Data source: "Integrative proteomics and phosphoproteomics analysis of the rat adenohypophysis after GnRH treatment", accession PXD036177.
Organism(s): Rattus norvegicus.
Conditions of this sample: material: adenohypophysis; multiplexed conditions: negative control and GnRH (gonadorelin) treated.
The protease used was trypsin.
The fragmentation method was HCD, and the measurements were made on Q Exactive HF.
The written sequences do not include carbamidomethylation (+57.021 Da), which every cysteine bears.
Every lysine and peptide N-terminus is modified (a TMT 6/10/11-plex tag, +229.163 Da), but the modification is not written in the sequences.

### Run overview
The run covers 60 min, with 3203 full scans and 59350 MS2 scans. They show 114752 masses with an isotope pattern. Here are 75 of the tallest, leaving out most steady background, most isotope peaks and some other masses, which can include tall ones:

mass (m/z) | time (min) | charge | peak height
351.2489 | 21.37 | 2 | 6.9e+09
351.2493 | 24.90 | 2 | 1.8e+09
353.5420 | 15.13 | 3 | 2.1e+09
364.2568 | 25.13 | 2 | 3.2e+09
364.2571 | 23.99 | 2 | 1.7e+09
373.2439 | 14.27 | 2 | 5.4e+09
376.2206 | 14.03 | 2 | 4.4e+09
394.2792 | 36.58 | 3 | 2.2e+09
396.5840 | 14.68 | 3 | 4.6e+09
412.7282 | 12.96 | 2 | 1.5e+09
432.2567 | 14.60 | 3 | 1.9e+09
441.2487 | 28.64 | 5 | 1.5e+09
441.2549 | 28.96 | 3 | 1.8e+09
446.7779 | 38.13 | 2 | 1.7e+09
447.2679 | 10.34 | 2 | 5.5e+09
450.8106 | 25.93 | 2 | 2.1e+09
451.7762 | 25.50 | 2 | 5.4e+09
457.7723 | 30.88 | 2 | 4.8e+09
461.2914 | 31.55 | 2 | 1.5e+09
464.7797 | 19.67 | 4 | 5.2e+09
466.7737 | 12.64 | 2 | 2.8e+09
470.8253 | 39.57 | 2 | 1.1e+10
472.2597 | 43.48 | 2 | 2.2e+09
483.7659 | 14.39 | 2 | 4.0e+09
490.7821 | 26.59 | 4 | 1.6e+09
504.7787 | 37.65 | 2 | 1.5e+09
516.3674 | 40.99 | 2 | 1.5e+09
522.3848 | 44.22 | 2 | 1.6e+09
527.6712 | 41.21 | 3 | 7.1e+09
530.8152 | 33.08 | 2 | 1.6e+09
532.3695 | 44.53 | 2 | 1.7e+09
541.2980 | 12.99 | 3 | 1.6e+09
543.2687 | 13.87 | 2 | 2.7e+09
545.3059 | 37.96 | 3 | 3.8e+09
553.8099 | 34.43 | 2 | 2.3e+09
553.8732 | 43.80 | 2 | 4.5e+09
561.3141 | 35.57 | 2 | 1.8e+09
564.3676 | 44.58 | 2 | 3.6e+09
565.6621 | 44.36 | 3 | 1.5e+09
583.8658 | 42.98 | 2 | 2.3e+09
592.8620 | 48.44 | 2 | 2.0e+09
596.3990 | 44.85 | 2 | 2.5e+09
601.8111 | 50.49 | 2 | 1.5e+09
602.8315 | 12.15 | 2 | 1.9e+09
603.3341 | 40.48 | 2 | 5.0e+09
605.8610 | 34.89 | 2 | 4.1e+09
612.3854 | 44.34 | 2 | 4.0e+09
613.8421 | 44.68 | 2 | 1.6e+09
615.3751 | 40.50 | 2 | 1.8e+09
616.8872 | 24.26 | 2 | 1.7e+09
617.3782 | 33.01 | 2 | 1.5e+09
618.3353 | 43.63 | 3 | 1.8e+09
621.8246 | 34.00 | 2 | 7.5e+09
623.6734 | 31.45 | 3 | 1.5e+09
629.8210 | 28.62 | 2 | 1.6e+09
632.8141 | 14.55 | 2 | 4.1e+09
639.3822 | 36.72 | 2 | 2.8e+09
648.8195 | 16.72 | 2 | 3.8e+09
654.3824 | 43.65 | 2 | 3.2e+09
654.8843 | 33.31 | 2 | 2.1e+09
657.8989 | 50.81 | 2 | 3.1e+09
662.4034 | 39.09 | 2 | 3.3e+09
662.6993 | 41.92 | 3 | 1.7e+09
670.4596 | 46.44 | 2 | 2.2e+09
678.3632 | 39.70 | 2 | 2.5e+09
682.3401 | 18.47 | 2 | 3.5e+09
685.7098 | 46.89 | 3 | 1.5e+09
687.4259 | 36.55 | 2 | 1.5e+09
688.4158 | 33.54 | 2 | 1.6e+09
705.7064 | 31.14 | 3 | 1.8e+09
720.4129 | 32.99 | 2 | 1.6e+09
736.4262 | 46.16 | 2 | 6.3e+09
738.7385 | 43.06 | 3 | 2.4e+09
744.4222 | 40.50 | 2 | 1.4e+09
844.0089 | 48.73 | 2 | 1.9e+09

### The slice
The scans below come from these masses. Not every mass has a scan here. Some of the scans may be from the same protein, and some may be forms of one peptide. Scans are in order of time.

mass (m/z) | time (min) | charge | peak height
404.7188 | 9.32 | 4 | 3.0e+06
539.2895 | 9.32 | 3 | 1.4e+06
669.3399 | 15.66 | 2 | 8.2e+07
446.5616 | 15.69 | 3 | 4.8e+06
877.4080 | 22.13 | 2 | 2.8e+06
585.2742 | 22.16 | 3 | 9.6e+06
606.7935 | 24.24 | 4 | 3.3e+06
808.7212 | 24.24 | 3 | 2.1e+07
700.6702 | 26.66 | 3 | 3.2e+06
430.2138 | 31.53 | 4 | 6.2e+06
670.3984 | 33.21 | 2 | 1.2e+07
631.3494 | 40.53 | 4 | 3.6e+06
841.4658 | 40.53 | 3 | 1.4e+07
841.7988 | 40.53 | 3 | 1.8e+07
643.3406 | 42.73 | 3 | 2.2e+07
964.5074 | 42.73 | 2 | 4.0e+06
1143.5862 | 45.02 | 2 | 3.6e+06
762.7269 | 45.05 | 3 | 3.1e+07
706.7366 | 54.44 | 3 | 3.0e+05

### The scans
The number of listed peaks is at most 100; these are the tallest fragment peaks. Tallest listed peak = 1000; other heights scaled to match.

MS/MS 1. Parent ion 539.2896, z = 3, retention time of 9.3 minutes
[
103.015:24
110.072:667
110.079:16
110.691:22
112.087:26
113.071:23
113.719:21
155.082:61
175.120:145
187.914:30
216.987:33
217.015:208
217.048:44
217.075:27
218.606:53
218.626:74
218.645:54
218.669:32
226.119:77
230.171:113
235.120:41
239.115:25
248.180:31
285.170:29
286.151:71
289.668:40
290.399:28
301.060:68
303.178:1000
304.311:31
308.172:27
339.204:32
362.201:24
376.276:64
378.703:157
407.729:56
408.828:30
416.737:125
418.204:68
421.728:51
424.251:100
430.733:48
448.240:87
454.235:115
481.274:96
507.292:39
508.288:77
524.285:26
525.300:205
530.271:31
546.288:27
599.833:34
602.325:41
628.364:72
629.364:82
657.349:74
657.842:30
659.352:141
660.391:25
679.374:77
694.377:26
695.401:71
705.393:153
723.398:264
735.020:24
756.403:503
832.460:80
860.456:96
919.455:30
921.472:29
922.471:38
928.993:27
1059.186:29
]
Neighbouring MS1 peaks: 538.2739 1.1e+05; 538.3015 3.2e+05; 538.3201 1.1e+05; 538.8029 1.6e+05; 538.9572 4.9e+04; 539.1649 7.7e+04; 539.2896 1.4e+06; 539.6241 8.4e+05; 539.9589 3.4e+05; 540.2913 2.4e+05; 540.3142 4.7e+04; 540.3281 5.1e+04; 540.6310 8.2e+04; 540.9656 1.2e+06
Match: GHTPTHPGALN(deam)QR
How sure: near certain
Other candidates: n/a
Source protein: Heparan sulfate proteoglycan 2 (Hspg2, F1LTJ5)
Peak assignments: y2 (303.18), Imm-H (110.07), y7 (756.40), b5 (723.40), b3 (525.30), y7++ (378.70), b5-H2O (705.39), y1 (175.12), y6 (659.35), tag ion (230.17), b2 (424.25), b6 (860.46), a6 (832.46), PGA internal (226.12), b11++ (657.35), y2-NH3 (286.15), a5 (695.40), y3 (418.20), PG internal (155.08), b6-H2O++ (421.73), b6++ (430.73), y5 (602.33), HP internal (235.12), b3-H2O (507.29), b10++ (599.83), PGAL internal (339.20), y2-H2O (285.17), y10++ (546.29), Imm-R-NH3 (112.09), HT internal (239.12), b5++ (362.20)

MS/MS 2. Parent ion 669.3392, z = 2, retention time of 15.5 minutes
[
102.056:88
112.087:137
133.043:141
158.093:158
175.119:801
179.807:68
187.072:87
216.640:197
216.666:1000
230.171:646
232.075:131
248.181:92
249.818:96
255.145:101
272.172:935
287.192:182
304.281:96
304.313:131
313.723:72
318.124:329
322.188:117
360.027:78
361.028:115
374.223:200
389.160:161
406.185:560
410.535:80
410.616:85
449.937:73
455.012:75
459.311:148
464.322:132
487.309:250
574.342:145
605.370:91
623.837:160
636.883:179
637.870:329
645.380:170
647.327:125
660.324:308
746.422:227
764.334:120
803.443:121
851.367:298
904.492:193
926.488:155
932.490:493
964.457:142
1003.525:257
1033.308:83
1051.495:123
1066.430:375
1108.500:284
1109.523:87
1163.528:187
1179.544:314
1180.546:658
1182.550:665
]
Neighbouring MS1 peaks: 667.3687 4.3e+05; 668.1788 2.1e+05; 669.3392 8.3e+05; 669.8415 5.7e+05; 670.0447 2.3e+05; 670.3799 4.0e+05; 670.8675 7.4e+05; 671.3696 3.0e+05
Match: GSLSATGEACR
How sure: near certain
Other candidates: n/a
Source protein: Heparan sulfate proteoglycan 2 (Hspg2, F1LTJ5)
Peak assignments: y1 (175.12), tag ion (230.17), y3 (406.19), b8 (932.49), y2-NH3 (318.12), parent-H2O++ (660.32), y8 (851.37), b9 (1003.53), b3 (487.31), b6 (746.42), b2 (374.22), a8 (904.49), b1 (287.19), b5 (645.38), y3-NH3 (389.16), y1-NH3 (158.09), a3 (459.31), b4 (574.34), y9 (964.46), Imm-C(cam) (133.04), Imm-R-NH3 (112.09), y10 (1051.50), b7 (803.44), y7 (764.33), Imm-E (102.06)

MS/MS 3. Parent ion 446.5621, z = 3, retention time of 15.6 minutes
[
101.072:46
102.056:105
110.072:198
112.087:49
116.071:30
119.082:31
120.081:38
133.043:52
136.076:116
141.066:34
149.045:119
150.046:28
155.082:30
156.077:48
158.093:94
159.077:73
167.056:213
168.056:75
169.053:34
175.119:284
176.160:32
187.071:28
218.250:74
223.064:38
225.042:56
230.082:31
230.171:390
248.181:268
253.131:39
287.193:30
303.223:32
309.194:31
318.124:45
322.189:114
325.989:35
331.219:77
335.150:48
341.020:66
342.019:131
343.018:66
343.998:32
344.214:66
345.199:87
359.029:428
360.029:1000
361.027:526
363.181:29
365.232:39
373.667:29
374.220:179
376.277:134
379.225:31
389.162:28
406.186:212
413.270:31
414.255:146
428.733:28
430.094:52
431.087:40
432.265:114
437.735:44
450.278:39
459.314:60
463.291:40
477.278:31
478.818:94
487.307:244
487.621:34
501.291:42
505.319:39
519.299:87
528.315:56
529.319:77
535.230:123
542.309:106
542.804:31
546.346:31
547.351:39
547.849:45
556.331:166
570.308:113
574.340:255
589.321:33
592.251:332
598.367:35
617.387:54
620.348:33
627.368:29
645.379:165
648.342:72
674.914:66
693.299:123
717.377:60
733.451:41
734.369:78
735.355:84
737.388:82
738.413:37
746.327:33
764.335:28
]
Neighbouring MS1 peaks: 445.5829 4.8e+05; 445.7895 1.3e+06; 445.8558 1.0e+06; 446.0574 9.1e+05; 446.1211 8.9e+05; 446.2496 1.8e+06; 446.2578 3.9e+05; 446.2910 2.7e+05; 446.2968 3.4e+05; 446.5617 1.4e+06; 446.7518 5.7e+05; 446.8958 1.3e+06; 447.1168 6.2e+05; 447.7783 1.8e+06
Same neutral mass as scan 2, at another charge and at about the same time. The peaks in common include that scan's b1, b2, b3, b4, b5, y1, y3 and y7.
Match: GSLSATGEACR
How sure: near certain
Other candidates: n/a
Source protein: Heparan sulfate proteoglycan 2 (Hspg2, F1LTJ5)
Peak assignments: tag ion (230.17), y5 (592.25), y1 (175.12), b4 (574.34), b3 (487.31), y3 (406.19), b2 (374.22), b4-H2O (556.33), b5 (645.38), y4 (535.23), y6 (693.30), Imm-E (102.06), y1-NH3 (158.09), a3 (459.31), a5 (617.39), Imm-C(cam) (133.04), Imm-R-NH3 (112.09), y2 (335.15), y2-NH3 (318.12), y7-H2O (746.33), a4 (546.35), b1 (287.19), y7-H2O++ (373.67), b5-H2O (627.37), y7 (764.34), y3-NH3 (389.16)

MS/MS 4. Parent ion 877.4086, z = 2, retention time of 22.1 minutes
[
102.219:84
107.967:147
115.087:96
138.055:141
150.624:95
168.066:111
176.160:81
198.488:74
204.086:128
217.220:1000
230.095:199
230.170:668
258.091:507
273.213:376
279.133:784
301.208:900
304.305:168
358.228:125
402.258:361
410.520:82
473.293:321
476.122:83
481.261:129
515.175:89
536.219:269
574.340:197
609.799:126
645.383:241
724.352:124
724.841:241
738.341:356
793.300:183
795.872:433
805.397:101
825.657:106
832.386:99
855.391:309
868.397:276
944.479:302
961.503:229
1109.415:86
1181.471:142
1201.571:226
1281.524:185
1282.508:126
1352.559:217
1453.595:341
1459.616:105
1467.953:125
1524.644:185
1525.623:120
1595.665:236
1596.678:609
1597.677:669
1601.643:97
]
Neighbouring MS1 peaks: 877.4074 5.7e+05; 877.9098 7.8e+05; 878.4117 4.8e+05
Match: ATATACRPCPCPY
How sure: near certain
Other candidates: n/a
Source protein: Heparan sulfate proteoglycan 2 (Hspg2, F1LTJ5)
Peak assignments: b1 (301.21), y2 (279.13), tag ion (230.17), PC internal (258.09), a1 (273.21), b2 (402.26), b11++ (738.34), y12 (1453.60), b3 (473.29), b7-NH3 (944.48), parent-H2O++ (868.40), y4 (536.22), b5 (645.38), b7 (961.50), b9-NH3 (1201.57), y11 (1352.56), PC-CO internal (230.10), b4 (574.34), y10 (1281.52), y6 (793.30), b7++ (481.26), b9++ (609.80), b6 (805.40), PCPC internal (515.18), y8 (1109.42)

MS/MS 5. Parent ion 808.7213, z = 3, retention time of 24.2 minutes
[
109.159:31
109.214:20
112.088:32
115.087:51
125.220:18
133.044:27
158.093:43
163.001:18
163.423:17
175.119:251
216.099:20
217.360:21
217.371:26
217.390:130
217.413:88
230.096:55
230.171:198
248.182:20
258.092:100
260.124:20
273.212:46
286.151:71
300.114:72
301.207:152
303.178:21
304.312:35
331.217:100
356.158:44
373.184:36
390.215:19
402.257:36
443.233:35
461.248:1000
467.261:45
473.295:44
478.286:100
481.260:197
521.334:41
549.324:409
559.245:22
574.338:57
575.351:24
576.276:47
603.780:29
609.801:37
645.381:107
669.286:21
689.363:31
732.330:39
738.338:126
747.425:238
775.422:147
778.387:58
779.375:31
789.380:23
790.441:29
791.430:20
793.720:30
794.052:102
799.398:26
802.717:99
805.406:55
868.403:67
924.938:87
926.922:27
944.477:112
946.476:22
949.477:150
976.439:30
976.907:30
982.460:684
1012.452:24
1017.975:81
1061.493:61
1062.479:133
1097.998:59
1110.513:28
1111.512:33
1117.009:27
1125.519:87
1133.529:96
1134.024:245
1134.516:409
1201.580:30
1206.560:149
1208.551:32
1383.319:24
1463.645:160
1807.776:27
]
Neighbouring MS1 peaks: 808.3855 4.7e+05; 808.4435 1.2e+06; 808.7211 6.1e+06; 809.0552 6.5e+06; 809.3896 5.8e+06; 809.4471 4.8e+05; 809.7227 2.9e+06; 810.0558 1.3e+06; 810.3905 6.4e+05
Relative to scan 4, this peptide measures about 670.34 Da heavier. Shared peaks include that scan's b2, b3, b4, b5, b6, b7++, b9++ and b11++. Shifted by that mass: scan 4's y2 to 949.48 (y8 here), y4 to 1206.56 (y10 here), y6 to 1463.65 (y12 here).
Match: ATATACRPCPCPYIDASQR
How sure: near certain
Other candidates: n/a
Source protein: Heparan sulfate proteoglycan 2 (Hspg2, F1LTJ5)
Peak assignments: y4 (461.25), b15++ (982.46), y1 (175.12), tag ion (230.17), b7++ (481.26), y12 (1463.65), b1 (301.21), y8 (949.48), y10 (1206.56), y18++ (1062.48), b11++ (738.34), b7-NH3 (944.48), b5 (645.38), PC internal (258.09), parent-H2O+++ (802.72), b14++ (924.94), b18++ (1125.52), b16++ (1017.98), y2-NH3 (286.15), b13++ (868.40), b17++ (1061.49), b4 (574.34), PC-CO internal (230.10), b6 (805.41), y5 (576.28), a1 (273.21), b3 (473.30), y1-NH3 (158.09), y12++ (732.33), b9++ (609.80), y3-NH3 (373.18), b2 (402.26), y4-H2O (443.23), Imm-R-NH3 (112.09), y6 (689.36), b9-NH3 (1201.58), y16++ (976.44), y10++ (603.78), b18-NH3++ (1117.01), Imm-C(cam) (133.04), y5-NH3 (559.25), y2 (303.18), SQ internal (216.10), y3 (390.22)

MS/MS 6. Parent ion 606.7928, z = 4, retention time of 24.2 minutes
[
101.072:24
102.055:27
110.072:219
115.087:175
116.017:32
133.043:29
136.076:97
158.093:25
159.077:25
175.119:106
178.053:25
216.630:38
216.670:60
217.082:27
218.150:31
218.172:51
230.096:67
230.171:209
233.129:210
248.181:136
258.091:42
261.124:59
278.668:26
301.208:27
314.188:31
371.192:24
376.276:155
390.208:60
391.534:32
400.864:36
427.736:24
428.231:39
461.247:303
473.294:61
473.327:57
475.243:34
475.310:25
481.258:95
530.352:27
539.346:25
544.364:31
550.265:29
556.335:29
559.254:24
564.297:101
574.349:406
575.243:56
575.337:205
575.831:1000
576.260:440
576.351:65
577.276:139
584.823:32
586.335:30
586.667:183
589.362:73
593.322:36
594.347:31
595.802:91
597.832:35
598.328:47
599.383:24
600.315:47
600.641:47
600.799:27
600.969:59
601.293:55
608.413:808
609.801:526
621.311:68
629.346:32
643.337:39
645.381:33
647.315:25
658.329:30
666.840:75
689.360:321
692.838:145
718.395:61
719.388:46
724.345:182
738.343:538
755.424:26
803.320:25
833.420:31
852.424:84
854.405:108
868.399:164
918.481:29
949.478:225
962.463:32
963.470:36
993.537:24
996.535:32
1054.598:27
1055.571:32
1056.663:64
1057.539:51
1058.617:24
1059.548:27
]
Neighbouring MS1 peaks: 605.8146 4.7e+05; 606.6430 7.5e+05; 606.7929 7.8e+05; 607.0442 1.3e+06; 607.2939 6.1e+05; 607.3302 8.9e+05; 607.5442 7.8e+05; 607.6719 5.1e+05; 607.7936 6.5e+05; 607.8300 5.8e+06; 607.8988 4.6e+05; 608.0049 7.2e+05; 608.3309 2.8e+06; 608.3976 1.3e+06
The same neutral mass as scan 5, in a different charge state and at about the same time. The peaks in common include scan 5's b9++, b11++, b13++, y1, y3, y4, y6 and y8.
Match: ATATACRPCPCPYIDASQR
How sure: near certain
Other candidates: n/a
Source protein: Heparan sulfate proteoglycan 2 (Hspg2, F1LTJ5)
Peak assignments: b11++ (738.34), b9++ (609.80), y6 (689.36), y4 (461.25), y8 (949.48), tag ion (230.17), b13++ (868.40), y1 (175.12), Imm-Y (136.08), b7++ (481.26), y7 (852.42), b3 (473.29), y3 (390.21), b9-NH3++ (601.29), y8++ (475.24), b5 (645.38), b10++ (658.33), b4-H2O (556.34), Imm-C(cam) (133.04), b1 (301.21), b9-H2O++ (600.80), y1-NH3 (158.09), y5-NH3 (559.25), Imm-Q (101.07)

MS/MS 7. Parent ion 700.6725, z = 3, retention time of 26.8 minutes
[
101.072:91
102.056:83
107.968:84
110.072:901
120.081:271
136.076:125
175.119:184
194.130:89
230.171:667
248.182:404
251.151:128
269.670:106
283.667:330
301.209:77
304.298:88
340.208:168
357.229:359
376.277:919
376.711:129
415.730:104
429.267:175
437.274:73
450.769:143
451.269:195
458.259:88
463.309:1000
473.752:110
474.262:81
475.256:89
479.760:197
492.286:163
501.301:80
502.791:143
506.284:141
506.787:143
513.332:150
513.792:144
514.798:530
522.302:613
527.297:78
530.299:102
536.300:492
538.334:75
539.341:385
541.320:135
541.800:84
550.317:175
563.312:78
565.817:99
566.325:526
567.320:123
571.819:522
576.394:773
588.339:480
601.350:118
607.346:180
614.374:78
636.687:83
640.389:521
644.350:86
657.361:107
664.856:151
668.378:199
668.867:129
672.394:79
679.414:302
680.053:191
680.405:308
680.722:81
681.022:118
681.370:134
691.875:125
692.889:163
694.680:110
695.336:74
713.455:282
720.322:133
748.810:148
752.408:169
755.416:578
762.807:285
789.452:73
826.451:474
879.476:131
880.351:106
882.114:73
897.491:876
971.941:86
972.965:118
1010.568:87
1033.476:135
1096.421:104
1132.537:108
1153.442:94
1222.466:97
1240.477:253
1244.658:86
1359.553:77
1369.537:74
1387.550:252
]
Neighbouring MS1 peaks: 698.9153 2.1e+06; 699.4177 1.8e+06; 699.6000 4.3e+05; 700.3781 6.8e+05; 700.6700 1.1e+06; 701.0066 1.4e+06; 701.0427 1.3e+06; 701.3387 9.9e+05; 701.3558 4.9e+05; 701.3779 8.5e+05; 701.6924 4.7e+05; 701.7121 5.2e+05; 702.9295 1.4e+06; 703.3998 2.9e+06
Match: SCNECSEGSFHLSK
How sure: near certain
Other candidates: n/a
Source protein: Heparan sulfate proteoglycan 2 (Hspg2, F1LTJ5)
Peak assignments: y2 (463.31), y1 (376.28), Imm-H (110.07), y3 (576.39), tag ion (230.17), y4++ (357.23), b11++ (762.81), y4 (713.46), Imm-F (120.08), b9 (1240.48), b10 (1387.55), y7++ (502.79), b4 (720.32), y8++ (567.32), b5 (880.35), b7 (1096.42), b9-H2O (1222.47), b8 (1153.44), Imm-E (102.06), a10 (1359.55), b10-H2O (1369.54)

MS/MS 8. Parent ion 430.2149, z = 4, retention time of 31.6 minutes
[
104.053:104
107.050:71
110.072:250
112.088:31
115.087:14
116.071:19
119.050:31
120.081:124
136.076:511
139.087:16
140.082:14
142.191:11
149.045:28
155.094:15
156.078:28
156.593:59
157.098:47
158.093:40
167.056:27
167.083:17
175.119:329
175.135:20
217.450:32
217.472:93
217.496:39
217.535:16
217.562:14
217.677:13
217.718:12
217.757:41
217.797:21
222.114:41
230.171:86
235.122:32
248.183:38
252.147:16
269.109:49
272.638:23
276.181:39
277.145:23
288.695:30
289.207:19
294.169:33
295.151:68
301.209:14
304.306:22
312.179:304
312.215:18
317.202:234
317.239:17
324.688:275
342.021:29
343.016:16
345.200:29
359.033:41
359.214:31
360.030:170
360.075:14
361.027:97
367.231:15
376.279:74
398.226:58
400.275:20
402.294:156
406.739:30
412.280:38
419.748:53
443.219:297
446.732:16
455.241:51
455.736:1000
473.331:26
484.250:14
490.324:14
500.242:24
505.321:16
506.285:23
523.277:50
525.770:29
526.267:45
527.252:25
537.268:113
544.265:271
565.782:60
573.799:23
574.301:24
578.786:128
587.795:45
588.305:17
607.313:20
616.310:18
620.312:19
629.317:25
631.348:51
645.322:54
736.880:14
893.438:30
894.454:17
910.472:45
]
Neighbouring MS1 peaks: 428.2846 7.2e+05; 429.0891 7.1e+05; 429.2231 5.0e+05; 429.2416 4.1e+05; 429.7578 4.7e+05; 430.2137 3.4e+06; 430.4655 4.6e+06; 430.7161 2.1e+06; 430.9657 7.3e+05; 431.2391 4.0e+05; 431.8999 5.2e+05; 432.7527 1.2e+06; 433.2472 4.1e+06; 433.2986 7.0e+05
Match: RFDFDYTTMHR
How sure: near certain
Other candidates: n/a
Source protein: Ubiquitin carboxyl-terminal hydrolase 47 (Usp47, A0A8I6A571)
Peak assignments: b5++ (455.74), Imm-Y (136.08), y1 (175.12), y2 (312.18), y3 (443.22), b3++ (324.69), y4 (544.27), Imm-H (110.07), b7-H2O++ (578.79), Imm-F (120.08), b6++ (537.27), Imm-M (104.05), tag ion (230.17), y2-NH3 (295.15), y2++ (156.59), b4++ (398.23), y5 (645.32), b3-NH3 (631.35), MH internal (269.11), b7++ (587.80), b5 (910.47), y3++ (222.11), y1-NH3 (158.09), y2-H2O (294.17), Imm-R-NH3 (112.09), b5-NH3 (893.44), b8-H2O++ (629.32), y4++ (272.64), b5-H2O++ (446.73)

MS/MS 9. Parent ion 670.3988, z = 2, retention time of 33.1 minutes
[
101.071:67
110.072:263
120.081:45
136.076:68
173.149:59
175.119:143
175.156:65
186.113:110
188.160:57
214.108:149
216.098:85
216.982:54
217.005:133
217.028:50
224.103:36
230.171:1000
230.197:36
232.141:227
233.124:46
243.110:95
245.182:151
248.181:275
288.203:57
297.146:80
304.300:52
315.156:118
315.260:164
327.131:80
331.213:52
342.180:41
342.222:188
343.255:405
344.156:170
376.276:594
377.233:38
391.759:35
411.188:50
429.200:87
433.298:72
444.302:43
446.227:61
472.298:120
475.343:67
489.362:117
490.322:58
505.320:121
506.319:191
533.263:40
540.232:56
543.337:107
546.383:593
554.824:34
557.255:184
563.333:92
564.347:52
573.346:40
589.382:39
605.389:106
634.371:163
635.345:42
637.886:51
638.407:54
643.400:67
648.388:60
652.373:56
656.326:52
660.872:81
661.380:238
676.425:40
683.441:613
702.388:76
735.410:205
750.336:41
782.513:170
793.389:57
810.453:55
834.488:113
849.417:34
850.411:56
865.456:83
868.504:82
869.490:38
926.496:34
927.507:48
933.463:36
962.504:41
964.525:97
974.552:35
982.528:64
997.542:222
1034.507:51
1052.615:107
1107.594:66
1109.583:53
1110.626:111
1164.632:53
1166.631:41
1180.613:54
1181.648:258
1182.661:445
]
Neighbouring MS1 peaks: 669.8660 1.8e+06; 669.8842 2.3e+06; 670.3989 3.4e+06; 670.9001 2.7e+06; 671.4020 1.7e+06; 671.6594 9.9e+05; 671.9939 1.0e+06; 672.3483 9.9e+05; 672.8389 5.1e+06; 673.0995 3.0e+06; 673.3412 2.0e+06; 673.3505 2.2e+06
Match: LETEYVK
How sure: likely
Other candidates: n/a
Source protein: Heparan sulfate proteoglycan 2 (Hspg2, F1LTJ5), if the peptide is right
Peak assignments: tag ion (230.17), y1 (376.28), b1 (343.26), y6 (997.54), a1 (315.26), b2 (472.30), b6 (964.53), b5 (865.46), y5 (868.50), b4 (702.39), Imm-Y (136.08), y2 (475.34), y3 (638.41), a2 (444.30), b3 (573.35)

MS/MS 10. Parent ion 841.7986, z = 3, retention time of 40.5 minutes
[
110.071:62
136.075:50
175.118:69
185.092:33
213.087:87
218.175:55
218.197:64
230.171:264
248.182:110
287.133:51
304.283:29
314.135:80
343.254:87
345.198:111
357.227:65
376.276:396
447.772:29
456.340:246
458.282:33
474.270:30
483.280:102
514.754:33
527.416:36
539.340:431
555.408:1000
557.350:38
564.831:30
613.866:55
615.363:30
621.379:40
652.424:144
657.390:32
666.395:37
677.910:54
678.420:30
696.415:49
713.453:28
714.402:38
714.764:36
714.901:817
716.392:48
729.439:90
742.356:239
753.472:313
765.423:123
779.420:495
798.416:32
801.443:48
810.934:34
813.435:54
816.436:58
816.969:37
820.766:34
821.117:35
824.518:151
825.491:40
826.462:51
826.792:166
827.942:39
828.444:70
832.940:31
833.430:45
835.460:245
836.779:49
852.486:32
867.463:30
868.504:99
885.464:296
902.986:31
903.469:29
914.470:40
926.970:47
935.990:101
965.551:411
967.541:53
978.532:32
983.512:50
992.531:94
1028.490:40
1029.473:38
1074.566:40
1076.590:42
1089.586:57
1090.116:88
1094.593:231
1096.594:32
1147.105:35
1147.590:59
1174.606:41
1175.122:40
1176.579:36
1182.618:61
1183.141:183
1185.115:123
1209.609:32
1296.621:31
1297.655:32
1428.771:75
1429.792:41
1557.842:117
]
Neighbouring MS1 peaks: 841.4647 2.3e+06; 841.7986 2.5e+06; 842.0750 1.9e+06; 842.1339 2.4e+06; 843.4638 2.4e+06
Match: DLVRPTITTSDEPDTLYK selected as M+1
How sure: near certain
Other candidates: n/a
Source protein: Small ribosomal subunit protein uS10m (rCG_43664, A6JIK8)
Peak assignments: b11++ (714.90), b12++ (779.42), y2 (539.34), y6 (965.55), y1 (376.28), y4 (753.47), b14++ (885.46), tag ion (230.17), parent-H2O+++ (835.46), y7 (1094.59), y3 (652.42), b12 (1557.84), b1 (345.20), y6++ (483.28), b15++ (935.99), y5 (868.50), b16++ (992.53), PD internal (213.09), PDT internal (314.14), b11 (1428.77), b13++ iso1 (828.44), b4++ (357.23), y17++ (1089.59), b9++ (613.87), Imm-Y (136.08), y15++ (983.51), b4-NH3 (696.42), b15-H2O++ (926.97), y7-H2O (1076.59), b13++ (827.94), b3 (557.35), PD-CO internal (185.09), b2 (458.28), b10++ (657.39), y8 (1209.61), y6-H2O++ (474.27), b6-NH3++ (447.77), b4 (713.45)

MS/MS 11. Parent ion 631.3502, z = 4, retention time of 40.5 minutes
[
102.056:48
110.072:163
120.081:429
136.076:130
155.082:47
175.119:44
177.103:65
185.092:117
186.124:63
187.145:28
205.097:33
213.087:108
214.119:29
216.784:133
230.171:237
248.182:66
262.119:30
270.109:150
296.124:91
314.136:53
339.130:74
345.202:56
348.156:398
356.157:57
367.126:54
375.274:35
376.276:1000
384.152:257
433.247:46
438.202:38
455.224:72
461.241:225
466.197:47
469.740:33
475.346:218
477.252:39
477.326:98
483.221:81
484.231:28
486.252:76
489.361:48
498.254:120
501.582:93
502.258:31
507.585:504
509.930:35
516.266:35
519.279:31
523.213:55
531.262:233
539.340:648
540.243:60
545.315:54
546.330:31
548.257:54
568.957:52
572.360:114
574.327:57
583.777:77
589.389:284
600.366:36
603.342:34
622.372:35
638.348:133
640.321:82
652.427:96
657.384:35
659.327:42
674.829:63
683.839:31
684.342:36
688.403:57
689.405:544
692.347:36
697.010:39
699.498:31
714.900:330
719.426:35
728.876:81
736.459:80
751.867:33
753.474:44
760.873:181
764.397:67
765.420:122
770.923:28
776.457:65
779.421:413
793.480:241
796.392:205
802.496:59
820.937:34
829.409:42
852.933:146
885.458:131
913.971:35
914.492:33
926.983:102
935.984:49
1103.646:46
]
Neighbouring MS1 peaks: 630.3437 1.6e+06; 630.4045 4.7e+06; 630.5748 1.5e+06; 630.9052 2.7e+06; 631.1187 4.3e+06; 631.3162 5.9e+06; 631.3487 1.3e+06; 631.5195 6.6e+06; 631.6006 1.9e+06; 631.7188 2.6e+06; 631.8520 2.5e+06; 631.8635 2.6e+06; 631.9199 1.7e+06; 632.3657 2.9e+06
Match: DLVRPTITTSDEPDTLYK
How sure: very likely
Other candidates: n/a
Source protein: Small ribosomal subunit protein uS10m (rCG_43664, A6JIK8)
Peak assignments: y1 (376.28), y2 (539.34), b12++ (779.42), b11++ (714.90), b5-NH3 (793.48), tag ion (230.17), b14++ (885.46), Imm-Y (136.08), b15-H2O++ (926.98), y3 (652.43), PDT-H2O internal (296.12), y9-NH3++ (640.32), b1 (345.20), PDT internal (314.14), b15++ (935.98), Imm-E (102.06), y4 (753.47), b10++ (657.38)

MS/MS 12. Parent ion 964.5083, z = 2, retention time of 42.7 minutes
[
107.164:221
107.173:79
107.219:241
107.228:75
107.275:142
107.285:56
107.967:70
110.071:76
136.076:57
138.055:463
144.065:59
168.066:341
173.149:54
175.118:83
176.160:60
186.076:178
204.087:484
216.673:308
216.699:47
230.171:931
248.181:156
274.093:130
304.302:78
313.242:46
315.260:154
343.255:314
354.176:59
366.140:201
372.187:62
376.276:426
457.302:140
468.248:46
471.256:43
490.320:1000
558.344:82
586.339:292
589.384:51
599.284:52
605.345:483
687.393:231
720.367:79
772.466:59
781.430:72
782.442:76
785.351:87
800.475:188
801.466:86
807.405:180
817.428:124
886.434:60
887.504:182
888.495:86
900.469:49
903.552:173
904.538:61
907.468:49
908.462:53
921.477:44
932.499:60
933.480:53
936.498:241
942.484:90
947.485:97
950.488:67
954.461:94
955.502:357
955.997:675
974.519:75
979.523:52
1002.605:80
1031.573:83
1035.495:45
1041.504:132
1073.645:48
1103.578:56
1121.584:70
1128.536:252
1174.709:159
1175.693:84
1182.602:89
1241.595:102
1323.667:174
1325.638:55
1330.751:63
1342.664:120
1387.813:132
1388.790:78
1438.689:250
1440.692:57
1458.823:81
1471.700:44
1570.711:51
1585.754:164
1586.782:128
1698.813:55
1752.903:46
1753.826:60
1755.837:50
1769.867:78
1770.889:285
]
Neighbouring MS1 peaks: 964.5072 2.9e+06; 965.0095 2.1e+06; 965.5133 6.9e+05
Match: LNETLSSFSDDNK
How sure: near certain
Other candidates: n/a
Source protein: Ubiquitin carboxyl-terminal hydrolase 47 (Usp47, A0A8I6A571)
Peak assignments: y2 (490.32), tag ion (230.17), parent-NH3++ (956.00), y3 (605.35), y1 (376.28), parent-H2O++ (955.50), b1 (343.26), b3 (586.34), y8 (1128.54), b11 (1438.69), b4 (687.39), b5 (800.48), b6 (887.50), y5 (807.41), b10 (1323.67), y12 (1585.75), a1 (315.26), b2 (457.30), y7 (1041.50), y10 (1342.66), y6 (954.46), a3 (558.34), y4 (720.37), b8-H2O (1103.58), y10-NH3 (1325.64), y11 (1471.70)

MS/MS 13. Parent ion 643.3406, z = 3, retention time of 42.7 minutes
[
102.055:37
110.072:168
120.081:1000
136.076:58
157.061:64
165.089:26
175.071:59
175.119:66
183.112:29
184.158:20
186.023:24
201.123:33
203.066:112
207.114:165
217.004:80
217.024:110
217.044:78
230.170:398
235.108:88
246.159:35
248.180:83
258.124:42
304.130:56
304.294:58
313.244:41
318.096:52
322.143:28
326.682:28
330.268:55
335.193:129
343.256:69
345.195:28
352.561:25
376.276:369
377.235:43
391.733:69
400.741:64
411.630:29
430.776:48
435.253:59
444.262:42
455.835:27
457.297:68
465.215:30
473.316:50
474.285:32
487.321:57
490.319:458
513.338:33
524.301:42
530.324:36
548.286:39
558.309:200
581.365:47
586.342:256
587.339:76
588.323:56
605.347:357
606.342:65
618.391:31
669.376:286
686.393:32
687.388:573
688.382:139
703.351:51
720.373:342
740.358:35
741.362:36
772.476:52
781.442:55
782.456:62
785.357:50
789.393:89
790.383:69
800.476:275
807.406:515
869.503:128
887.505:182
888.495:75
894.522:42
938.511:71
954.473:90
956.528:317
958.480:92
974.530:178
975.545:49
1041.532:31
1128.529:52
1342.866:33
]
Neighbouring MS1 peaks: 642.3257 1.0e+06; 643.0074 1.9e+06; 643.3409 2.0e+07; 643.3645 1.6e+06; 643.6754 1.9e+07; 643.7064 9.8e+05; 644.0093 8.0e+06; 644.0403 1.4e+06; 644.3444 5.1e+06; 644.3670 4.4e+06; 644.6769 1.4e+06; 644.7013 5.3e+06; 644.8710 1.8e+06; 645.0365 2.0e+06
The same neutral mass as scan 12, in a different charge state and at about the same time. Shared peaks include scan 12's b6, y1, y2, y3, y4, y5, y6 and y8.
Match: LNETLSSFSDDNK
How sure: near certain
Other candidates: n/a
Source protein: Ubiquitin carboxyl-terminal hydrolase 47 (Usp47, A0A8I6A571)
Peak assignments: Imm-F (120.08), b4 (687.39), y5 (807.41), y2 (490.32), tag ion (230.17), y1 (376.28), y3 (605.35), y4 (720.37), b7-H2O (956.53), b4-H2O (669.38), b5 (800.48), b3 (586.34), b6 (887.51), b7 (974.53), SF-CO internal (207.11), b6-H2O (869.50), SD internal (203.07), y6 (954.47), y5-H2O (789.39), SF internal (235.11), y3-H2O (587.34), b1 (343.26), y5-NH3 (790.38), b2 (457.30), SS-H2O internal (157.06), b5-H2O (782.46), SS internal (175.07), y3-NH3 (588.32), SSF-H2O internal (304.13), SDD internal (318.10), y8 (1128.53), a5 (772.48), y4-NH3 (703.35), Imm-E (102.06), LS internal (201.12), LS-H2O internal (183.11), SSF internal (322.14)

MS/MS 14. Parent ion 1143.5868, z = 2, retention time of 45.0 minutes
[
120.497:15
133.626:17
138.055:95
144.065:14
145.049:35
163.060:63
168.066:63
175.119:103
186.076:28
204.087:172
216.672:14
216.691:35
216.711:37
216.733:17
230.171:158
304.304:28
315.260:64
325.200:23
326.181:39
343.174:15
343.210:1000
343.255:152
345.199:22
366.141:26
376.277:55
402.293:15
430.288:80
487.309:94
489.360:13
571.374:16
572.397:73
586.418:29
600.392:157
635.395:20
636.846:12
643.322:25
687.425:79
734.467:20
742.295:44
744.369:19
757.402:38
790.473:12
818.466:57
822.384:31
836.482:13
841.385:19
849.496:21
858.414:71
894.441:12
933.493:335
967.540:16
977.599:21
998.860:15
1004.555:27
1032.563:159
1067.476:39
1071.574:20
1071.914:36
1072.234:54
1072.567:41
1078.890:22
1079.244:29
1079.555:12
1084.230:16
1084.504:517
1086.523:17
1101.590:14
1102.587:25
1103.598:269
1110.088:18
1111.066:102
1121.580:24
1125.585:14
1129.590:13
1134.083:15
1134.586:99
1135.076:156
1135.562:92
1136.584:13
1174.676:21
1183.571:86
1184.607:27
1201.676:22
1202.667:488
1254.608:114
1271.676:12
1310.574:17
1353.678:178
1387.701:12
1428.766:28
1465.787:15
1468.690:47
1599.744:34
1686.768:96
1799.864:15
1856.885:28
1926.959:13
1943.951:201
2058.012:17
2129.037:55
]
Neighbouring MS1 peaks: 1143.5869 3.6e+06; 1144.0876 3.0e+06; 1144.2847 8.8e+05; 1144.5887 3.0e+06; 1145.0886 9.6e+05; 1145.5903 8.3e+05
Match: LSGISMDVAVPENTGQDPAR
How sure: near certain
Other candidates: n/a
Source protein: Heparan sulfate proteoglycan 2 (Hspg2, F1LTJ5)
Peak assignments: y3 (343.21), y10 (1084.50), b10 (1202.67), b7 (933.49), b9 (1103.60), b17 (1943.95), y13 (1353.68), b8 (1032.56), tag ion (230.17), b4 (600.39), parent-NH3++ (1135.08), b1 (343.26), y12 (1254.61), y1 (175.12), parent-H2O++ (1134.59), y16 (1686.77), b3 (487.31), y11 (1183.57), b2 (430.29), b5 (687.43), a4 (572.40), y8 (858.41), a1 (315.26), b6 (818.47), y3-NH3 (326.18), y10-NH3 (1067.48), y15 (1599.74), b12 (1428.77), y18 (1856.89), y6 (643.32), y3-H2O (325.20), a10 (1174.68), y7 (744.37), y8-NH3 (841.39), y17 (1799.86), a2 (402.29), a6 (790.47)

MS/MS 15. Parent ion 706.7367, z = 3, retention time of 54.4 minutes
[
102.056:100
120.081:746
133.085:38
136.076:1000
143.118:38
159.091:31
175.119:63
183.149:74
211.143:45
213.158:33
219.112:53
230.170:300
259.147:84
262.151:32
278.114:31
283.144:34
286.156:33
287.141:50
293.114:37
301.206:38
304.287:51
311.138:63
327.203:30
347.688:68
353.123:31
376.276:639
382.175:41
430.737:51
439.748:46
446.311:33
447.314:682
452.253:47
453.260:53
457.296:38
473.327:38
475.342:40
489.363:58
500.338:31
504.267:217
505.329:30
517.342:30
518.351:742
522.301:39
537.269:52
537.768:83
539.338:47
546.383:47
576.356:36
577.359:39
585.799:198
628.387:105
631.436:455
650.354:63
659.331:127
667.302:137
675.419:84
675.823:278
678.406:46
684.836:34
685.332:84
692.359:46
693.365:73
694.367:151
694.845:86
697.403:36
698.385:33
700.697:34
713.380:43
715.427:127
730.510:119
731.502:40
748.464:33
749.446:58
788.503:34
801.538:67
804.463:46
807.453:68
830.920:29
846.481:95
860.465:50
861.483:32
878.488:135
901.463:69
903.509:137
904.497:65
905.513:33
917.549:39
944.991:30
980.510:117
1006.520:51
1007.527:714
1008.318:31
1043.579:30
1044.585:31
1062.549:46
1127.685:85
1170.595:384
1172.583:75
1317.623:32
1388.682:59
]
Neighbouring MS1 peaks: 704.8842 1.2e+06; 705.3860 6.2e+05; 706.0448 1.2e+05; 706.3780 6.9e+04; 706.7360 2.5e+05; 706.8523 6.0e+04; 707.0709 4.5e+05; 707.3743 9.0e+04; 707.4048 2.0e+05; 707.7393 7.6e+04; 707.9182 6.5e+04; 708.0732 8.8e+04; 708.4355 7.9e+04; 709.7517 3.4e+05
Match: AVLDSYEYFAVLAAK
How sure: near certain
Other candidates: n/a
Source protein: Small ribosomal subunit protein uS10m (rCG_43664, A6JIK8)
Peak assignments: Imm-Y (136.08), Imm-F (120.08), y3 (518.35), b7 (1007.53), y2 (447.31), y1 (376.28), y4 (631.44), b8 (1170.60), tag ion (230.17), b6 (878.49), b5 (715.43), y5 (730.51), b4 (628.39), Imm-E (102.06), y6 (801.54), YF internal (311.14), b10 (1388.68), FA internal (219.11), b6-H2O (860.47), YFA internal (382.18), b1 (301.21), YE internal (293.11), b5-H2O (697.40), YF-CO internal (283.14), VL internal (213.16), y3-H2O (500.34)

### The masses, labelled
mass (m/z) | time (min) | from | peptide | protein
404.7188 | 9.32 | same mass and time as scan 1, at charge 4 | GHTPTHPGALN(deam)QR | Hspg2
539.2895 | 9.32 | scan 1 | GHTPTHPGALN(deam)QR | Hspg2
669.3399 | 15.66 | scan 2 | GSLSATGEACR | Hspg2
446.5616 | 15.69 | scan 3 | GSLSATGEACR | Hspg2
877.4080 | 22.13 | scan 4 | ATATACRPCPCPY | Hspg2
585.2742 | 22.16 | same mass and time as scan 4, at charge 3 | ATATACRPCPCPY | Hspg2
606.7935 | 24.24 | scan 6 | ATATACRPCPCPYIDASQR | Hspg2
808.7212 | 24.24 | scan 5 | ATATACRPCPCPYIDASQR | Hspg2
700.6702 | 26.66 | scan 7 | SCNECSEGSFHLSK | Hspg2
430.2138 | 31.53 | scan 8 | RFDFDYTTMHR | Usp47
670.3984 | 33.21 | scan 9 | LETEYVK (uncertain) | Hspg2, if the peptide is right
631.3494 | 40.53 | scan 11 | DLVRPTITTSDEPDTLYK | Small ribosomal subunit protein uS10m (A6JIK8)
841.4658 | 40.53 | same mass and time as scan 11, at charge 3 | DLVRPTITTSDEPDTLYK | Small ribosomal subunit protein uS10m (A6JIK8)
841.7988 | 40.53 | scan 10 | DLVRPTITTSDEPDTLYK selected as M+1 | Small ribosomal subunit protein uS10m (A6JIK8)
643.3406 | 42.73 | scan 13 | LNETLSSFSDDNK | Usp47
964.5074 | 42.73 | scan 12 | LNETLSSFSDDNK | Usp47
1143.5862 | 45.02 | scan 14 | LSGISMDVAVPENTGQDPAR | Hspg2
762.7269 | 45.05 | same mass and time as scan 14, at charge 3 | LSGISMDVAVPENTGQDPAR | Hspg2
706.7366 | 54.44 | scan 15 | AVLDSYEYFAVLAAK | Small ribosomal subunit protein uS10m (A6JIK8)

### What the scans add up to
- Scans 1, 2, 3, 4, 5, 6, 7 and 14: 6 peptides of Heparan sulfate proteoglycan 2 (Hspg2, F1LTJ5). These scans cover residues 664-676, 822-840, 899-909, 918-931 and 1118-1137 of its 4408 residues. Scan 9 may belong here too.
- Scans 8, 12 and 13: 2 peptides of Ubiquitin carboxyl-terminal hydrolase 47 (Usp47, A0A8I6A571). These scans cover residues 392-402 and 1117-1129 of its 1395 residues.
- Scans 10, 11 and 15: 2 peptides of Small ribosomal subunit protein uS10m (rCG_43664, A6JIK8). These scans cover residues 16-33 and 45-59 of its 160 residues.